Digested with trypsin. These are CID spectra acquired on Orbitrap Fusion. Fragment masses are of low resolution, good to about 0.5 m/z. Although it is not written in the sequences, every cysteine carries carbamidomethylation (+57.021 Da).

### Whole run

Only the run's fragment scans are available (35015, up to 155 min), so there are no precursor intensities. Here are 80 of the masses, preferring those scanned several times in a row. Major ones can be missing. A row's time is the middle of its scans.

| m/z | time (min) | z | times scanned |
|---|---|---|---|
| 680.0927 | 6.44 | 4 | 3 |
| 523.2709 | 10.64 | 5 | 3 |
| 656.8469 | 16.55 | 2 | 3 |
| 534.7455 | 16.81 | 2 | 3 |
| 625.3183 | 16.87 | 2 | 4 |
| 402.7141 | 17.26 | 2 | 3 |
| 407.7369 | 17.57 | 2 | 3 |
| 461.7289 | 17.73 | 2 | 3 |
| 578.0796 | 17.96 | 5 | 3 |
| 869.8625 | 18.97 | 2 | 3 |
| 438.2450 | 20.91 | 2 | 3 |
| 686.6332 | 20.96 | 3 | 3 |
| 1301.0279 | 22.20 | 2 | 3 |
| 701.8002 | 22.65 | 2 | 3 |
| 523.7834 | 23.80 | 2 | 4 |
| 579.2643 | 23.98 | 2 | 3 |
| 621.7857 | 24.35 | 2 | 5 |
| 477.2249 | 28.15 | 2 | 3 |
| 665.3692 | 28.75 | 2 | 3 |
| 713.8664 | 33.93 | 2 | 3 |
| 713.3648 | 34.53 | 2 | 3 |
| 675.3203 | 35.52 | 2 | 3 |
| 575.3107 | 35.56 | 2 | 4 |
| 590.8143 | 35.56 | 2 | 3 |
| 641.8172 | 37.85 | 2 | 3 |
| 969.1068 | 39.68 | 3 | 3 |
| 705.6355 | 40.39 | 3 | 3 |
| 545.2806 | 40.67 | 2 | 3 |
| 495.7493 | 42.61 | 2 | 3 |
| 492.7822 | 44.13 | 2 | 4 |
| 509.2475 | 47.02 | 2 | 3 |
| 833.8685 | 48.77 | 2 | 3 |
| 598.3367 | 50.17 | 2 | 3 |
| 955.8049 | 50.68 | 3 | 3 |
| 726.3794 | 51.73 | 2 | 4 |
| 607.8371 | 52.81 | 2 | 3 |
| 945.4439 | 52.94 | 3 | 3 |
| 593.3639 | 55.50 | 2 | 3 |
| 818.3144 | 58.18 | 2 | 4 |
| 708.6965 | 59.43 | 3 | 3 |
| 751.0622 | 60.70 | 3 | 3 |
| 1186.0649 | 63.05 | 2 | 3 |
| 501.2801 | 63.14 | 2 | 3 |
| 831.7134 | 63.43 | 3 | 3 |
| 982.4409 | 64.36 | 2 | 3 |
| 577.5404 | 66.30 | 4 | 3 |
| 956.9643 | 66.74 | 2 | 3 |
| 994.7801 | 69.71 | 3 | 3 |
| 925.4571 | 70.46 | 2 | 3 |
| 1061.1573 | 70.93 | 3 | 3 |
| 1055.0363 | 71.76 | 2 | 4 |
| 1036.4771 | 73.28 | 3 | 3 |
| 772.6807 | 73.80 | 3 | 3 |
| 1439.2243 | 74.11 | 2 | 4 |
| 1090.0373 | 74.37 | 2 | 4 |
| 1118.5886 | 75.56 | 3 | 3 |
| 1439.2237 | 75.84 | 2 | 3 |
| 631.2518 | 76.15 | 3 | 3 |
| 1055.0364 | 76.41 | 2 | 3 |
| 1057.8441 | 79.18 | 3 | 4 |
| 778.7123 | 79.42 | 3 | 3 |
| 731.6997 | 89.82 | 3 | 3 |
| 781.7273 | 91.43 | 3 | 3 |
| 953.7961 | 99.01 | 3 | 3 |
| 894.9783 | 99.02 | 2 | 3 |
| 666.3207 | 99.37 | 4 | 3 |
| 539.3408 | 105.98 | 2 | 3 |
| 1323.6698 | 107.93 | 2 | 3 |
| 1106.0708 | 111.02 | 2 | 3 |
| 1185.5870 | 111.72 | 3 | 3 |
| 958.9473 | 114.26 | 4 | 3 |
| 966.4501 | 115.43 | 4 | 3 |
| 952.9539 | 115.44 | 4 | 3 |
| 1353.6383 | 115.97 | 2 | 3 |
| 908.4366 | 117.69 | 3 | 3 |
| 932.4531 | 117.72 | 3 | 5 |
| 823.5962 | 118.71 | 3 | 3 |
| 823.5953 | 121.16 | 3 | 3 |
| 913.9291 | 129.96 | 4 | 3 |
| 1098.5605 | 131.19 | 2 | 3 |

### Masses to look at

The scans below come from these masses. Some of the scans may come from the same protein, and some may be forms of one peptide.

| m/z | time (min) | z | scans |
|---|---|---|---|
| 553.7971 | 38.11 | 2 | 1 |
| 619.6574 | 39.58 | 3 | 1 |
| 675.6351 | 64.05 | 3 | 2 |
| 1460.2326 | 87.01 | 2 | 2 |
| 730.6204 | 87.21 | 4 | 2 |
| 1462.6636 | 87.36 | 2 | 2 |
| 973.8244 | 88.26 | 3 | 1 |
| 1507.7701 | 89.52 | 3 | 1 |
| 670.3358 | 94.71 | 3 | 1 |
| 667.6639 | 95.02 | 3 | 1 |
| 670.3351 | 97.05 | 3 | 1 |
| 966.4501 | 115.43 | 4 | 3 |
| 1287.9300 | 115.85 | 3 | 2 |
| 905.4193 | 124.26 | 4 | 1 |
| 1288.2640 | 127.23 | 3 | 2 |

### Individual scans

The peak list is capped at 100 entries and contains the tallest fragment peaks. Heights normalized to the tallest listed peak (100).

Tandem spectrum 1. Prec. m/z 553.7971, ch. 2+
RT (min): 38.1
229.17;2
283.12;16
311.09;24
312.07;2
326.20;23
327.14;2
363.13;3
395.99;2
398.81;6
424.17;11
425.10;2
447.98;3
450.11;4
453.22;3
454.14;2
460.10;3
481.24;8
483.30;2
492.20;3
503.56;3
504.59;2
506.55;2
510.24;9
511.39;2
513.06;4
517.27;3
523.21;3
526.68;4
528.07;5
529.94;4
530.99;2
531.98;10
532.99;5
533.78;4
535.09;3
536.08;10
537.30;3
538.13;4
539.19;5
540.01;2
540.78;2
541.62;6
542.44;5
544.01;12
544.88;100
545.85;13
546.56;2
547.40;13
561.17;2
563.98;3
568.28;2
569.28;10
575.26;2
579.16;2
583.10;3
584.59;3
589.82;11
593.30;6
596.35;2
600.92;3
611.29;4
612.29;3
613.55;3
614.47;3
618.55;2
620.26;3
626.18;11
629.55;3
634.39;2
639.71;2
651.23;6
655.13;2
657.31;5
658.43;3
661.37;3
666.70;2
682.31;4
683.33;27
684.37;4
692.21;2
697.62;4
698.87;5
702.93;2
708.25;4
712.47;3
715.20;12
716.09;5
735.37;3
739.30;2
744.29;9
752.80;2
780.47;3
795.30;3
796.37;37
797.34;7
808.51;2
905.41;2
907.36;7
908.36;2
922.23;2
Peptide call: FYLGGPTSVR(+10) (fairly high)
Ion assignments: 283.12 is a2, 311.09 is b2, 424.17 is b3, 425.10 is b3 isotope, 453.22 is a4, 481.24 is b4, 510.24 is a5, 538.13 is b5, 544.88 is p-H2O^2+, 569.28 is y5, 626.18 is y6, 683.33 is y7, 684.37 is y7 isotope, 796.37 is y8, 797.34 is y8 isotope

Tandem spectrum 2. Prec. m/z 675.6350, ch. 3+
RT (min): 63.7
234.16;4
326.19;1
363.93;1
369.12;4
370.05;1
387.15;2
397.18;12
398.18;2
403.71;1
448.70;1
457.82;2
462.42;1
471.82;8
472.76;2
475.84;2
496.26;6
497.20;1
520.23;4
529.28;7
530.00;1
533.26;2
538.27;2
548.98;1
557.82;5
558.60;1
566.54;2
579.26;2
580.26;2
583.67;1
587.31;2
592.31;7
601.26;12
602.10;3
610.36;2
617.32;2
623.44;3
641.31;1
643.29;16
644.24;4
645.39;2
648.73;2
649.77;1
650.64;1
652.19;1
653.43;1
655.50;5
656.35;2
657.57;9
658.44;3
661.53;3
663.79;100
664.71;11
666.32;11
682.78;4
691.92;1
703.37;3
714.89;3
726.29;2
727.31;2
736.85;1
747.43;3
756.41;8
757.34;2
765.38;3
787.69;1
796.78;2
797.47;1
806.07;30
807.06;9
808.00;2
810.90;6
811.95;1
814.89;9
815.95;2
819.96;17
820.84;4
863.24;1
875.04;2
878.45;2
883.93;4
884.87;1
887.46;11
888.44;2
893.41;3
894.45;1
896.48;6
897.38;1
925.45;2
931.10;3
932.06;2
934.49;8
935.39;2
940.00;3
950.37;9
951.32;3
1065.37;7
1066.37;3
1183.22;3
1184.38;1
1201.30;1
Peptide call: (carb)-NTQPIM(ox)DTDGSYFVYSK (medium)
Ion assignments: 234.16 is y2, 369.12 is b3-H2O, 397.18 is y3, 398.18 is y3 isotope, 475.84 is y8^2+, 496.26 is y4, 497.20 is y4 isotope, 529.28 is b9-H2O^2+, 533.26 is y9^2+, 579.26 is b5-H2O, 601.26 is b11-H2O^2+, 610.36 is b11^2+, 643.29 is y5, 644.24 is y5 isotope, 682.78 is b12-H2O^2+, 714.89 is y12^2+, 765.38 is b13^2+, 806.07 is b14-H2O^2+, 814.89 is b14^2+, 819.96 is y14^2+, 883.93 is y15^2+, 887.46 is b15-H2O^2+, 893.41 is y7, 894.45 is y7 isotope, 896.48 is b15^2+, 934.49 is y16^2+, 940.00 is b16^2+, 950.37 is y8, 951.32 is y8 isotope, 1065.37 is y9, 1066.37 is y9 isotope

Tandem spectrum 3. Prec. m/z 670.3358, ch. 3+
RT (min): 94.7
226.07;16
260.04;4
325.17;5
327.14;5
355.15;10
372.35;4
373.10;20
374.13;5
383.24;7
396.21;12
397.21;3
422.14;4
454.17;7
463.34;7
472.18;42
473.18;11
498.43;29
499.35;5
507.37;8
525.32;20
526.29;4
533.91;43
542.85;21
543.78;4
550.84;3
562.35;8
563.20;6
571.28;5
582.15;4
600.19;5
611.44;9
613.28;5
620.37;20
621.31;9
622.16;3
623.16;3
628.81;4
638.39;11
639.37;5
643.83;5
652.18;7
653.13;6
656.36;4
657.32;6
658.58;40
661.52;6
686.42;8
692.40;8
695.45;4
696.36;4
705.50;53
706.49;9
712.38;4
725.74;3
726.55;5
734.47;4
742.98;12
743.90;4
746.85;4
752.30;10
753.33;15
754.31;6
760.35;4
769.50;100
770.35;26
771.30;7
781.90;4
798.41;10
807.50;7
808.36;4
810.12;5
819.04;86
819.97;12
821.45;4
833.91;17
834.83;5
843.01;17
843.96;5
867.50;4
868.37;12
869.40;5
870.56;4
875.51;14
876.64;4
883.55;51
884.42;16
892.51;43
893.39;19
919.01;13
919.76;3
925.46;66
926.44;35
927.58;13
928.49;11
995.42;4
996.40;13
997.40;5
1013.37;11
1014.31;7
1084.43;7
Peptide call: no peptide assigned

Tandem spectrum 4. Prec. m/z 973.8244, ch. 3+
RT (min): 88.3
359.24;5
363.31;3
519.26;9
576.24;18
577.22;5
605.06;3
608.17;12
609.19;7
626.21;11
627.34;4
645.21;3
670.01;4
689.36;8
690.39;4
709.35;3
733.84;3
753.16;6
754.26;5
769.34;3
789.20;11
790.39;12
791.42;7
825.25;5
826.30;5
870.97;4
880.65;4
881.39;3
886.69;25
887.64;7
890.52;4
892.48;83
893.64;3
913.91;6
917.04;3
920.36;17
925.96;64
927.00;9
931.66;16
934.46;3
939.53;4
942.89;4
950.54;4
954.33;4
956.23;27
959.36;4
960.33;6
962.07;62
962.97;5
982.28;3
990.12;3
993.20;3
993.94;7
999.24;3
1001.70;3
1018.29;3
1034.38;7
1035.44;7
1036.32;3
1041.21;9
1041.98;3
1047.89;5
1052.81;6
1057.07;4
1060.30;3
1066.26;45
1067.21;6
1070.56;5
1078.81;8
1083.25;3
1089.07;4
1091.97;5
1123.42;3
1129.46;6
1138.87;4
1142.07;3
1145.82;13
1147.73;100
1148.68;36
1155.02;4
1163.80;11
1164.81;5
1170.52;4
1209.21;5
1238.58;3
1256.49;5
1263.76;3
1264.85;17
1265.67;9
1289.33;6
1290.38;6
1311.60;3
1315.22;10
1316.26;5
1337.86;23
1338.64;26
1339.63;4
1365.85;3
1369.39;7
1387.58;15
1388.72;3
Peptide call: (carb)-TTPPSVYPLAPGSAAQTNSM(ox)VTLGCLVK (fairly high)
Ion assignments: 359.24 is y3, 519.26 is y4, 576.24 is y5, 577.22 is y5 isotope, 608.17 is b6-H2O, 626.21 is b6, 627.34 is b6 isotope, 689.36 is y6, 690.39 is y6 isotope, 769.34 is y14^2+, 789.20 is b7, 790.39 is y7, 925.96 is y18^2+, 1066.26 is y21^2+, 1070.56 is b10, 1147.73 is y22^2+, 1163.80 is b23-H2O^2+, 1311.60 is b13, 1337.86 is y26^2+ or b26^2+, 1338.64 is y12, 1339.63 is y12 isotope, 1387.58 is b27^2+

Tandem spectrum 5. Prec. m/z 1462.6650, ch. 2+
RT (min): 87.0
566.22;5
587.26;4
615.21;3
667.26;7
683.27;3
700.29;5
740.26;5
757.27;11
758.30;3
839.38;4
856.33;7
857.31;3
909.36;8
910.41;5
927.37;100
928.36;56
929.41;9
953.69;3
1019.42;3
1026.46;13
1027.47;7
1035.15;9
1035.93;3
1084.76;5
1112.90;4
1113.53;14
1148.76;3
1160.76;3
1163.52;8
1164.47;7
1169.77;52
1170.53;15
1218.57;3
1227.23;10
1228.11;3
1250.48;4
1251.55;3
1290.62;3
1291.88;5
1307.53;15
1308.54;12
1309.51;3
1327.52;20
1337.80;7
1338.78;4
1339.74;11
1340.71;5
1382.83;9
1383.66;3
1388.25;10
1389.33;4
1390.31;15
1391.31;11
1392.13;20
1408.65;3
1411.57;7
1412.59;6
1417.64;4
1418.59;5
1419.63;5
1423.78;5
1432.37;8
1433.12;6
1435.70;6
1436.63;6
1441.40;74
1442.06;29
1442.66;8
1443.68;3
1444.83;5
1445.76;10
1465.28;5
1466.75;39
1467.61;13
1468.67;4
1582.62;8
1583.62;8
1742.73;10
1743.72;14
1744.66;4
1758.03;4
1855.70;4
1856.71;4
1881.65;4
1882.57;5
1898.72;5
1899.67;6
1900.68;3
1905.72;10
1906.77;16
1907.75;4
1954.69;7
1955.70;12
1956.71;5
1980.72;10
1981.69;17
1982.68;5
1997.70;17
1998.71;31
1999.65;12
Peptide call: (carb)-VEAEDLGVYYCFQGSHVPYTFGGGTK (low)
Ion assignments: 566.22 is y6, 587.26 is b5, 667.26 is y7, 700.29 is b6, 757.27 is b7, 758.30 is b7 isotope, 856.33 is b8, 857.31 is b8 isotope, 909.36 is y9-H2O, 927.37 is y9, 928.36 is y9 isotope, 1019.42 is b9, 1026.46 is y10, 1027.47 is y10 isotope, 1035.15 is y18^2+, 1112.90 is y20^2+, 1163.52 is y11, 1169.77 is y21^2+, 1227.23 is y22^2+, 1250.48 is y12, 1251.55 is y12 isotope, 1290.62 is y13-NH3, 1307.53 is y13, 1308.54 is y13 isotope, 1327.52 is y24^2+, 1417.64 is y14-H2O, 1418.59 is y14-NH3, 1419.63 is y14-NH3 isotope, 1435.70 is y14, 1436.63 is y14 isotope, 1582.62 is y15, 1583.62 is y15 isotope, 1742.73 is y16, 1743.72 is b15-H2O, 1881.65 is b16-NH3, 1882.57 is b16-NH3 isotope, 1898.72 is b16, 1899.67 is b16 isotope, 1905.72 is y17, 1980.72 is b17-NH3, 1997.70 is b17

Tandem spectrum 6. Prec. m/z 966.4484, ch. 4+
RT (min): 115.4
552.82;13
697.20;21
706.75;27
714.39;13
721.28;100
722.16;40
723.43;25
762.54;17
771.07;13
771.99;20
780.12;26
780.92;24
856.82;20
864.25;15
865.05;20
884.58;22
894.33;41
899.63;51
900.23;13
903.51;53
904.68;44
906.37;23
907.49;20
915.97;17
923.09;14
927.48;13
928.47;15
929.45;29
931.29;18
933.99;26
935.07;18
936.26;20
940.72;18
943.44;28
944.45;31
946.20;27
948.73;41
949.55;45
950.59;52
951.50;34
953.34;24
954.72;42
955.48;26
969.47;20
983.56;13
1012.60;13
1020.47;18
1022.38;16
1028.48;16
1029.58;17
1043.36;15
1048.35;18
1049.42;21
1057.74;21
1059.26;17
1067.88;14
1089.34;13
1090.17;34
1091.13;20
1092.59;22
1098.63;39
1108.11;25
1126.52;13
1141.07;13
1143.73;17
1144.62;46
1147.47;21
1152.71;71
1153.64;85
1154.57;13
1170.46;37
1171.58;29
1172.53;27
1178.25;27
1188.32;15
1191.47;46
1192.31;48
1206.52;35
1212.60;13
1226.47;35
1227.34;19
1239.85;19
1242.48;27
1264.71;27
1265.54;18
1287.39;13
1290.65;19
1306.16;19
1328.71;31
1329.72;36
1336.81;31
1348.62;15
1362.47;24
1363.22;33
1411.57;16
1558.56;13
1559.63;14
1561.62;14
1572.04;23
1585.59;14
Peptide call: DKVSLTCMITDFFPEDITVEWQWNGQPAENYK selected as M+1 (fairly high)
Ion assignments: 721.28 is y6, 722.16 is y6 isotope, 780.12 is b13^2+, 906.37 is y8, 950.59 is b16^2+, 1020.47 is y9, 1057.74 is b18^2+, 1152.71 is y19^2+, 1206.52 is y10, 1226.47 is y20^2+, 1264.71 is b21^2+ or b11, 1328.71 is b22^2+, 1411.57 is b12

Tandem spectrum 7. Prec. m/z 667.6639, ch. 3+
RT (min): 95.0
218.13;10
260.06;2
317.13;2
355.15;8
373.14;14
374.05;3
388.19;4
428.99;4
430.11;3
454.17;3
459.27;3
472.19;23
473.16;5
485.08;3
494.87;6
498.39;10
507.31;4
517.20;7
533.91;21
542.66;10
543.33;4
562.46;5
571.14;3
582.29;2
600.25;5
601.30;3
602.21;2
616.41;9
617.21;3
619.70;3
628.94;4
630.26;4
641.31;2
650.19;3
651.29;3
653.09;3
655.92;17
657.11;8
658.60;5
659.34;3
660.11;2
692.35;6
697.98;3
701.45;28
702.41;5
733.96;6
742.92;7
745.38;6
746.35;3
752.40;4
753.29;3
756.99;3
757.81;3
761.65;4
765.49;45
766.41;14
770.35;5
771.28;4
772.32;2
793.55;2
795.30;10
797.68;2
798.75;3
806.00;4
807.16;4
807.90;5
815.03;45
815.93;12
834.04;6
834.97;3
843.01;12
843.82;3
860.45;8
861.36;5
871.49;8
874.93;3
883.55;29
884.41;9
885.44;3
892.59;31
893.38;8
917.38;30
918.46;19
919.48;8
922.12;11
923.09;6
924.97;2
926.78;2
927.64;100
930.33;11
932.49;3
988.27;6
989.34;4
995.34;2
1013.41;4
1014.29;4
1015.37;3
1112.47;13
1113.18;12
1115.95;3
Peptide call: QIEEQAENAQDSGVEILK (fairly high)
Ion assignments: 355.15 is y3-H2O, 373.14 is y3, 374.05 is y3 isotope, 472.19 is a4 or b8^2+, 498.39 is b9-H2O^2+, 745.38 is y7, 746.35 is y7 isotope, 815.03 is b15^2+, 860.45 is y8, 861.36 is y8 isotope, 927.64 is b17^2+, 1013.41 is b9

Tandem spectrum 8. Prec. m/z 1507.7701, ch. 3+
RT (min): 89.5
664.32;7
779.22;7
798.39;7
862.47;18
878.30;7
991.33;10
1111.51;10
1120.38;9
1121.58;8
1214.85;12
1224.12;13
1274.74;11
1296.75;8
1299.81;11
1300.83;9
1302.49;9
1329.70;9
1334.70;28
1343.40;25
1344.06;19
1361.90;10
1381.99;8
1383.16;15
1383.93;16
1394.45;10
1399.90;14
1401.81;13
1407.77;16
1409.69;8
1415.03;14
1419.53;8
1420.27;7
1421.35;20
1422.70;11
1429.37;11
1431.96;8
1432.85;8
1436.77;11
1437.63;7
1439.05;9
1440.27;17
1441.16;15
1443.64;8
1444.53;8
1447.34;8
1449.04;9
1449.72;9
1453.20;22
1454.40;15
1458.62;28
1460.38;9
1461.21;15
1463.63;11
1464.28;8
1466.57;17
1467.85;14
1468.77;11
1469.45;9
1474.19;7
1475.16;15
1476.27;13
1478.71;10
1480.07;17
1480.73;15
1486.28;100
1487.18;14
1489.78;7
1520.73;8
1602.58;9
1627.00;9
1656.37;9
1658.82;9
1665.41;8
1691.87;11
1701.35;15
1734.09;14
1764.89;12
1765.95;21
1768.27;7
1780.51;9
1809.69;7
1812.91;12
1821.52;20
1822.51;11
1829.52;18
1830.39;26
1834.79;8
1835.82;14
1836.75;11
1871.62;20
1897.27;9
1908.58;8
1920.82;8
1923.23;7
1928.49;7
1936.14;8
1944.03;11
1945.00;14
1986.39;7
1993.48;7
Peptide call: SNLAYDIVQLPTGLTGIKVTYM(ox)EEERNFTTEQVTAMLLSK selected as M+1 (very low); SNLAYDIVQLPTGLTGIKVTYMEEERNFTTEQVTAM(ox)LLSK selected as M+1 (very low)
Positional isomers that this scan does not fully resolve.
Source protein: Heat shock 70 kDa protein 4 (HSPA4, P34932), if the peptide is right
Ion assignments for the first candidate: 664.32 is b6, 862.47 is y8, 1467.85 is y25^2+ or b14-H2O, 1478.71 is y39^3+, 1701.35 is b30^2+, 1765.95 is b31^2+, 1830.39 is b32^2+, 1986.39 is y35^2+

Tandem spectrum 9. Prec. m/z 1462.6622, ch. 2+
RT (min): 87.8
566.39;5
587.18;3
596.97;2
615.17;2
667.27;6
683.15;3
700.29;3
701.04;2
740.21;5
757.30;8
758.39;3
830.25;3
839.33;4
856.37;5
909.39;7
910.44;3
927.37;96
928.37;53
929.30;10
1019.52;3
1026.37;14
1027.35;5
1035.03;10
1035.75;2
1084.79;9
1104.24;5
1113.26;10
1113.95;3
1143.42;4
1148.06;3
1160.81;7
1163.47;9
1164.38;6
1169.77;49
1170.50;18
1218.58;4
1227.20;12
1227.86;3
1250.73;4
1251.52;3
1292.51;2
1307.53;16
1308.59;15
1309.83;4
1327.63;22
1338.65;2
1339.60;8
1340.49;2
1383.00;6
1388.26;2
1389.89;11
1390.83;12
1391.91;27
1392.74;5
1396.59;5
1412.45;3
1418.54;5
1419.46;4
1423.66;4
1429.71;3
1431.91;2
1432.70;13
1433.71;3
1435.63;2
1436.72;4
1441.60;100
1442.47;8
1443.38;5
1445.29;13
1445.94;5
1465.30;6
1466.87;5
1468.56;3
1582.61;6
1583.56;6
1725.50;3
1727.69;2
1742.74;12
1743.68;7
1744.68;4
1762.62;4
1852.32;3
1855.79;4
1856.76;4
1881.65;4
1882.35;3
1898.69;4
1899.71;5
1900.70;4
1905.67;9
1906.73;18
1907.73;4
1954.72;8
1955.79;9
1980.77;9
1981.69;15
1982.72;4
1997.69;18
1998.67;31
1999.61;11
Peptide call: (carb)-VEAEDLGVYYCFQGSHVPYTFGGGTK (medium)
Ion assignments: 587.18 is b5, 667.27 is y7, 700.29 is b6, 757.30 is b7, 758.39 is b7 isotope, 830.25 is y8, 856.37 is b8, 909.39 is y9-H2O, 927.37 is y9, 928.37 is y9 isotope, 1019.52 is b9, 1026.37 is y10, 1027.35 is y10 isotope, 1035.03 is y18^2+, 1084.79 is y19^2+, 1113.26 is y20^2+, 1163.47 is y11, 1169.77 is y21^2+, 1227.20 is y22^2+, 1307.53 is y13, 1308.59 is y13 isotope, 1391.91 is y25^2+, 1418.54 is y14-NH3, 1419.46 is y14-NH3 isotope, 1435.63 is y14, 1582.61 is y15, 1583.56 is y15 isotope, 1742.74 is y16, 1881.65 is b16-NH3, 1898.69 is b16, 1899.71 is b16 isotope, 1905.67 is y17, 1980.77 is b17-NH3, 1997.69 is b17

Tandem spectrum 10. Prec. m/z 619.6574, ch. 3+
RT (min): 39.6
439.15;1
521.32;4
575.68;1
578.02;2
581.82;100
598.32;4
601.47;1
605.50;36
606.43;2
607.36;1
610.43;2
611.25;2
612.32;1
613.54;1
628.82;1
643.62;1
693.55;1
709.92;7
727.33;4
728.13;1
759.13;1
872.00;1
Peptide call: (carb)-APQVYTIPPPKEQM(ox)AK (very low)
Ion assignments: 521.32 is y9^2+, 581.82 is y15^3+, 709.92 is y12^2+

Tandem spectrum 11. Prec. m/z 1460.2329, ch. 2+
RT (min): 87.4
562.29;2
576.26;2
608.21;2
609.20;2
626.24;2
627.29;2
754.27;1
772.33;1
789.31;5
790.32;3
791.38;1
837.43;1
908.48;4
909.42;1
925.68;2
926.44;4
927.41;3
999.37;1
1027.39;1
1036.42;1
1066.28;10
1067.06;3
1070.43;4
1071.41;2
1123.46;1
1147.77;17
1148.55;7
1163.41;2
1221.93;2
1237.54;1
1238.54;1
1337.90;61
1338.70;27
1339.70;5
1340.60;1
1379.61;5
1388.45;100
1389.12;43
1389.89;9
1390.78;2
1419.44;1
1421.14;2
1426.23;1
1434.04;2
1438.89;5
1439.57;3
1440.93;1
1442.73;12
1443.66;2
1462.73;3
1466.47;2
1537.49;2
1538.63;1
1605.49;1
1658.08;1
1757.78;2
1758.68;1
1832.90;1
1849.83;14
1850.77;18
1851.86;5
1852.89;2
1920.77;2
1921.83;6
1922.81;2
Same neutral mass as scan 4, at another charge. Shared peaks include scan 4's b6, b7, b10, y5, y21^2+ and y22^2+.
Peptide call: (carb)-TTPPSVYPLAPGSAAQTNSM(ox)VTLGCLVK (fairly high)
Ion assignments: 576.26 is y5, 608.21 is b6-H2O, 626.24 is b6, 789.31 is b7, 1066.28 is y21^2+, 1070.43 is b10, 1071.41 is b10 isotope, 1147.77 is y22^2+, 1337.90 is y26^2+, 1388.45 is y27^2+, 1849.83 is y18, 1850.77 is y18 isotope, 1920.77 is y19

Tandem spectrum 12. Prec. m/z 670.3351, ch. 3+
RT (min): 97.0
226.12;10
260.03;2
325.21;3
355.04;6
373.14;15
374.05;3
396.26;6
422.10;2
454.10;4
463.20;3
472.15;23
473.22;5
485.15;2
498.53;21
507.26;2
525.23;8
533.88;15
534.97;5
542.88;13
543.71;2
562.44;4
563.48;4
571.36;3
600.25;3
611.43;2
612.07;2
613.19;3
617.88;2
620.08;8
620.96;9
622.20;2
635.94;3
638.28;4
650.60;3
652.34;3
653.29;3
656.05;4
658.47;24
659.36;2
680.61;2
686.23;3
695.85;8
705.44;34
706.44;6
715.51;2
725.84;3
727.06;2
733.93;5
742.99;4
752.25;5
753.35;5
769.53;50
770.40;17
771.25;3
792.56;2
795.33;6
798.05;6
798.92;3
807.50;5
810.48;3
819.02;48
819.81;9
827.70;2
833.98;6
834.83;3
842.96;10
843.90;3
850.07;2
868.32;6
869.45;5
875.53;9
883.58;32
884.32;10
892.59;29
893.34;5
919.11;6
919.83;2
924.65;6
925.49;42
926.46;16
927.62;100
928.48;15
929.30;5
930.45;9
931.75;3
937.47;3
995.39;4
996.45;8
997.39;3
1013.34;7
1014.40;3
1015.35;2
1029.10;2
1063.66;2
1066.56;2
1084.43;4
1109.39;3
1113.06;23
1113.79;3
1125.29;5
Peptide call: QIEEQAENAQDSGVEILK(+8) (low)
Ion assignments: 472.15 is a4 or b8^2+, 498.53 is b9-H2O^2+ or y9^2+, 875.53 is y16-H2O^2+, 884.32 is y16^2+, 925.49 is b8-NH3, 926.46 is b8-NH3 isotope, 927.62 is b17^2+, 996.45 is y9, 997.39 is y9 isotope, 1013.34 is b9, 1014.40 is b9 isotope

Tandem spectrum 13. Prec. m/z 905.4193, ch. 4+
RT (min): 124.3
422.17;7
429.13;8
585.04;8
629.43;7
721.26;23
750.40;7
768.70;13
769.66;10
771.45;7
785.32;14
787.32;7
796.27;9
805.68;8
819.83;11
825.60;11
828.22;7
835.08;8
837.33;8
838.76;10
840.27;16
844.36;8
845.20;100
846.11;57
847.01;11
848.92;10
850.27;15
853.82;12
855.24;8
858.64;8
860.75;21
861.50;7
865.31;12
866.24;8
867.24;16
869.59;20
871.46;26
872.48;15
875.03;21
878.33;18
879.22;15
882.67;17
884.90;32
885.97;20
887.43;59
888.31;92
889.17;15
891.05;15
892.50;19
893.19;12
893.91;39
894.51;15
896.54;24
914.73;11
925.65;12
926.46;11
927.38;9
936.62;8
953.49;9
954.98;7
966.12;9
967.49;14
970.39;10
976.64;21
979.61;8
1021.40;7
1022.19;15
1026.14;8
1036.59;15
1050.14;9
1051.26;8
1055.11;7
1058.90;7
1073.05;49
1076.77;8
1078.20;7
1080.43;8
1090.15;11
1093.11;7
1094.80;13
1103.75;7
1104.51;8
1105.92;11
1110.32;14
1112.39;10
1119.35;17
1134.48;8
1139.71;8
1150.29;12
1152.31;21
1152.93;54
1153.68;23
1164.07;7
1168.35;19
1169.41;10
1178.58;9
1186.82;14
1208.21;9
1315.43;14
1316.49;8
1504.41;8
Peptide call: VSLTCMITDFFPEDITVEWQWNGQPAENYK (fairly high)
Ion assignments: 721.26 is y6, 787.32 is b7-H2O, 825.60 is y13^2+, 875.03 is y14^2+, 888.31 is b8-H2O or y8-H2O, 925.65 is y15^2+, 1021.40 is b9, 1050.14 is b18^2+, 1152.93 is y19^2+, 1315.43 is b11, 1316.49 is b11 isotope

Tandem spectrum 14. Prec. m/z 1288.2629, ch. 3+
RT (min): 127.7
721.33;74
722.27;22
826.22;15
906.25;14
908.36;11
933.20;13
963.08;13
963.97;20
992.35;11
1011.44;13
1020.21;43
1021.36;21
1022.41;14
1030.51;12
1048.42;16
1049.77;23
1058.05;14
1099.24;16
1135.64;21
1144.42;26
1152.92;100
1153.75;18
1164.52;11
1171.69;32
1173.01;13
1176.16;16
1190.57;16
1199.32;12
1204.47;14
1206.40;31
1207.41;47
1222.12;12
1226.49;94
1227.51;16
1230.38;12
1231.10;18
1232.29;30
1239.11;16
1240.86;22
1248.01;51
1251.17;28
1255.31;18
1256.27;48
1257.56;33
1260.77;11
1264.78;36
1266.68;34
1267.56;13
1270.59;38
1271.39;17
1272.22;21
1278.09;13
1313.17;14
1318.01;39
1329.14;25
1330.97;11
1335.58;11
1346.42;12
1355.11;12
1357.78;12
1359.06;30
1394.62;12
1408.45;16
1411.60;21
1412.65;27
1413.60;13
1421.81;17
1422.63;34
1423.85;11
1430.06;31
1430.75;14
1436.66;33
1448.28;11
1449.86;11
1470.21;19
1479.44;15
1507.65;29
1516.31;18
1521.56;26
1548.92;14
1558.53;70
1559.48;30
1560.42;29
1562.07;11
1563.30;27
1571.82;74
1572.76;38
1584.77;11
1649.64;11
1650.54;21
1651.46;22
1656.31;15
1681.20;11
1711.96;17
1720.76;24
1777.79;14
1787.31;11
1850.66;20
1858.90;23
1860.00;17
Peptide call: DKVSLTCMITDFFPEDITVEWQWN(deam)GQPAENYK (fairly high); DKVSLTCMITDFFPEDITVEWQ(deam)WNGQPAENYK (very low)
Positional isomers that this scan does not fully resolve.
Ion assignments for the first candidate: 721.33 is y6, 722.27 is y6 isotope, 906.25 is y8, 1030.51 is b9-H2O, 1048.42 is b9, 1152.92 is y19^2+, 1171.69 is b20^2+, 1207.41 is y10, 1226.49 is y20^2+, 1264.78 is b21^2+, 1335.58 is y11, 1357.78 is y22^2+, 1394.62 is b12-NH3, 1408.45 is y23^2+, 1411.60 is b12, 1421.81 is b23^2+, 1479.44 is b24^2+, 1507.65 is b25^2+, 1521.56 is y12, 1558.53 is b13, 1559.48 is b13 isotope, 1571.82 is b26^2+, 1650.54 is y13, 1651.46 is y13 isotope, 1850.66 is y15, 1858.90 is b31^2+

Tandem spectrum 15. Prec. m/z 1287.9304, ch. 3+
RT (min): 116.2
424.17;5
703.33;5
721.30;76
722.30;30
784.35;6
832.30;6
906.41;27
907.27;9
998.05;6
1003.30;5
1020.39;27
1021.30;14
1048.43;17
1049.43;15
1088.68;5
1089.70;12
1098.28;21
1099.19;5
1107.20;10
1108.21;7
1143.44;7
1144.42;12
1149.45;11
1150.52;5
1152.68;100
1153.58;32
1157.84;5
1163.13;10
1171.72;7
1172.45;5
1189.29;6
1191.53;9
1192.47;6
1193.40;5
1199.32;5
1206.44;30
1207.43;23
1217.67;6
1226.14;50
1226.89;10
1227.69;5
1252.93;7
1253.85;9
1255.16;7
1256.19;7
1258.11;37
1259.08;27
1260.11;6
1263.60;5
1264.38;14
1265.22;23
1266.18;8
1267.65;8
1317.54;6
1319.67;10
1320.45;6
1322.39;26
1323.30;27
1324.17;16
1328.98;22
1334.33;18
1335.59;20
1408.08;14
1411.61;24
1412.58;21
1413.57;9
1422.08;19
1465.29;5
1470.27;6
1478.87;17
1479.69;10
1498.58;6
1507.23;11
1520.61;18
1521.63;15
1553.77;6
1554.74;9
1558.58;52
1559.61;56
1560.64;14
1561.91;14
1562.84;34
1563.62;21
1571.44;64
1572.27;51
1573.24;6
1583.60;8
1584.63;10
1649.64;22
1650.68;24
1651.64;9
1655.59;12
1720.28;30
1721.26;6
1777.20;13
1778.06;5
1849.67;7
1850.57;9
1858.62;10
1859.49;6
Compared with scan 14, this peptide measures about 1.00 Da lighter. Recurring here: that scan's b25^2+, b26^2+, b31^2+, y6, y8, y19^2+, y20^2+ and y23^2+.
Peptide call: DKVSLTCMITDFFPEDITVEWQWNGQPAENYK (high)
Ion assignments: 424.17 is y3, 703.33 is y6-H2O, 721.30 is y6, 722.30 is y6 isotope, 832.30 is y7-NH3, 906.41 is y8, 907.27 is y8 isotope, 998.05 is b17-H2O^2+, 1003.30 is y9-NH3, 1020.39 is y9, 1021.30 is y9 isotope, 1048.43 is b9, 1107.20 is b19^2+, 1143.44 is y19-H2O^2+, 1149.45 is b10, 1150.52 is b10 isotope, 1152.68 is y19^2+, 1171.72 is b20^2+, 1206.44 is y10, 1207.43 is y10 isotope, 1226.14 is y20^2+, 1264.38 is b21^2+ or b11, 1317.54 is y11-NH3, 1319.67 is b22-H2O^2+, 1328.98 is b22^2+, 1408.08 is y23^2+, 1411.61 is b12, 1412.58 is b12 isotope, 1422.08 is b23^2+, 1478.87 is b24^2+, 1507.23 is b25^2+, 1520.61 is y12, 1521.63 is y12 isotope, 1558.58 is b13, 1559.61 is b13 isotope, 1571.44 is b26^2+, 1649.64 is y13, 1650.68 is y13 isotope, 1655.59 is b14 or b28^2+, 1720.28 is b29^2+, 1777.20 is b30^2+, 1858.62 is b31^2+

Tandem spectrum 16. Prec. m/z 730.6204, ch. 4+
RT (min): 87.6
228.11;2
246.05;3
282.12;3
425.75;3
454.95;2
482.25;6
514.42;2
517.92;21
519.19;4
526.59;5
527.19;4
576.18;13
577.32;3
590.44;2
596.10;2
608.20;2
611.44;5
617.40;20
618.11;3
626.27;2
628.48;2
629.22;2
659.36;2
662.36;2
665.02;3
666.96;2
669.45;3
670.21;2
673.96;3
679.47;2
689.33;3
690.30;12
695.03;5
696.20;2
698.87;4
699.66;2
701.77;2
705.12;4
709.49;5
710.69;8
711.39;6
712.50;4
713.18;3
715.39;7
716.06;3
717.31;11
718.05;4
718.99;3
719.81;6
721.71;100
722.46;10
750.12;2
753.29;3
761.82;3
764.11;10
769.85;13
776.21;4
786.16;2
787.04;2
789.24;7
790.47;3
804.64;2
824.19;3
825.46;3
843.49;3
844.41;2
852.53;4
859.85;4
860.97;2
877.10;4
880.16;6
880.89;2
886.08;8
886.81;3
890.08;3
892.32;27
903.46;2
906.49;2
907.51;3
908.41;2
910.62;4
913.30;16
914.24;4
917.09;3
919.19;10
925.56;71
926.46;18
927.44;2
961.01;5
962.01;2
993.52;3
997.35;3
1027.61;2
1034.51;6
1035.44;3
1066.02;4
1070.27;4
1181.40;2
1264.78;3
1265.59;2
The same neutral mass as scan 4, at another charge. The peaks in common include that scan's b6, b7, y4, y5, y6 and y18^2+.
Peptide call: (carb)-TTPPSVYPLAPGSAAQTNSM(ox)VTLGCLVK (fairly high)
Ion assignments: 519.19 is y4, 527.19 is b5, 576.18 is y5, 577.32 is y5 isotope, 626.27 is b6, 689.33 is y6, 769.85 is y14^2+, 789.24 is b7, 925.56 is y18^2+, 961.01 is y19^2+

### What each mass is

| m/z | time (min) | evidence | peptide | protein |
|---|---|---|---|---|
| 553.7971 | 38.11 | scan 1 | FYLGGPTSVR(+10) | - |
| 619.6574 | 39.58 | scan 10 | (carb)-APQVYTIPPPKEQM(ox)AK (only a guess) | - |
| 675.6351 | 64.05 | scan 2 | (carb)-NTQPIM(ox)DTDGSYFVYSK (uncertain) | - |
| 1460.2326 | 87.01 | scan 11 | (carb)-TTPPSVYPLAPGSAAQTNSM(ox)VTLGCLVK | - |
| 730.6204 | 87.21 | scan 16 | (carb)-TTPPSVYPLAPGSAAQTNSM(ox)VTLGCLVK | - |
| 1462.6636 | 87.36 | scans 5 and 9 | (carb)-VEAEDLGVYYCFQGSHVPYTFGGGTK (uncertain) | - |
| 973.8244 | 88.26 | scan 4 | (carb)-TTPPSVYPLAPGSAAQTNSM(ox)VTLGCLVK | - |
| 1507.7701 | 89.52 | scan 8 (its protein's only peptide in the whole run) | SNLAYDIVQLPTGLTGIKVTYM(ox)EEERNFTTEQVTAMLLSK selected as M+1 (only a guess) | HSPA4, if the peptide is right (rests on one peptide) |
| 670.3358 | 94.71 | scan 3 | unknown | - |
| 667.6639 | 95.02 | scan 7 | QIEEQAENAQDSGVEILK | - |
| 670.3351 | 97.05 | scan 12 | QIEEQAENAQDSGVEILK(+8) (uncertain) | - |
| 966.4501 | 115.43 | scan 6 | DKVSLTCMITDFFPEDITVEWQWNGQPAENYK selected as M+1 | - |
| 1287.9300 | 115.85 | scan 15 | DKVSLTCMITDFFPEDITVEWQWNGQPAENYK | - |
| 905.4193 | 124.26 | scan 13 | VSLTCMITDFFPEDITVEWQWNGQPAENYK | - |
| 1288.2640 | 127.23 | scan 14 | DKVSLTCMITDFFPEDITVEWQWN(deam)GQPAENYK (site uncertain) | - |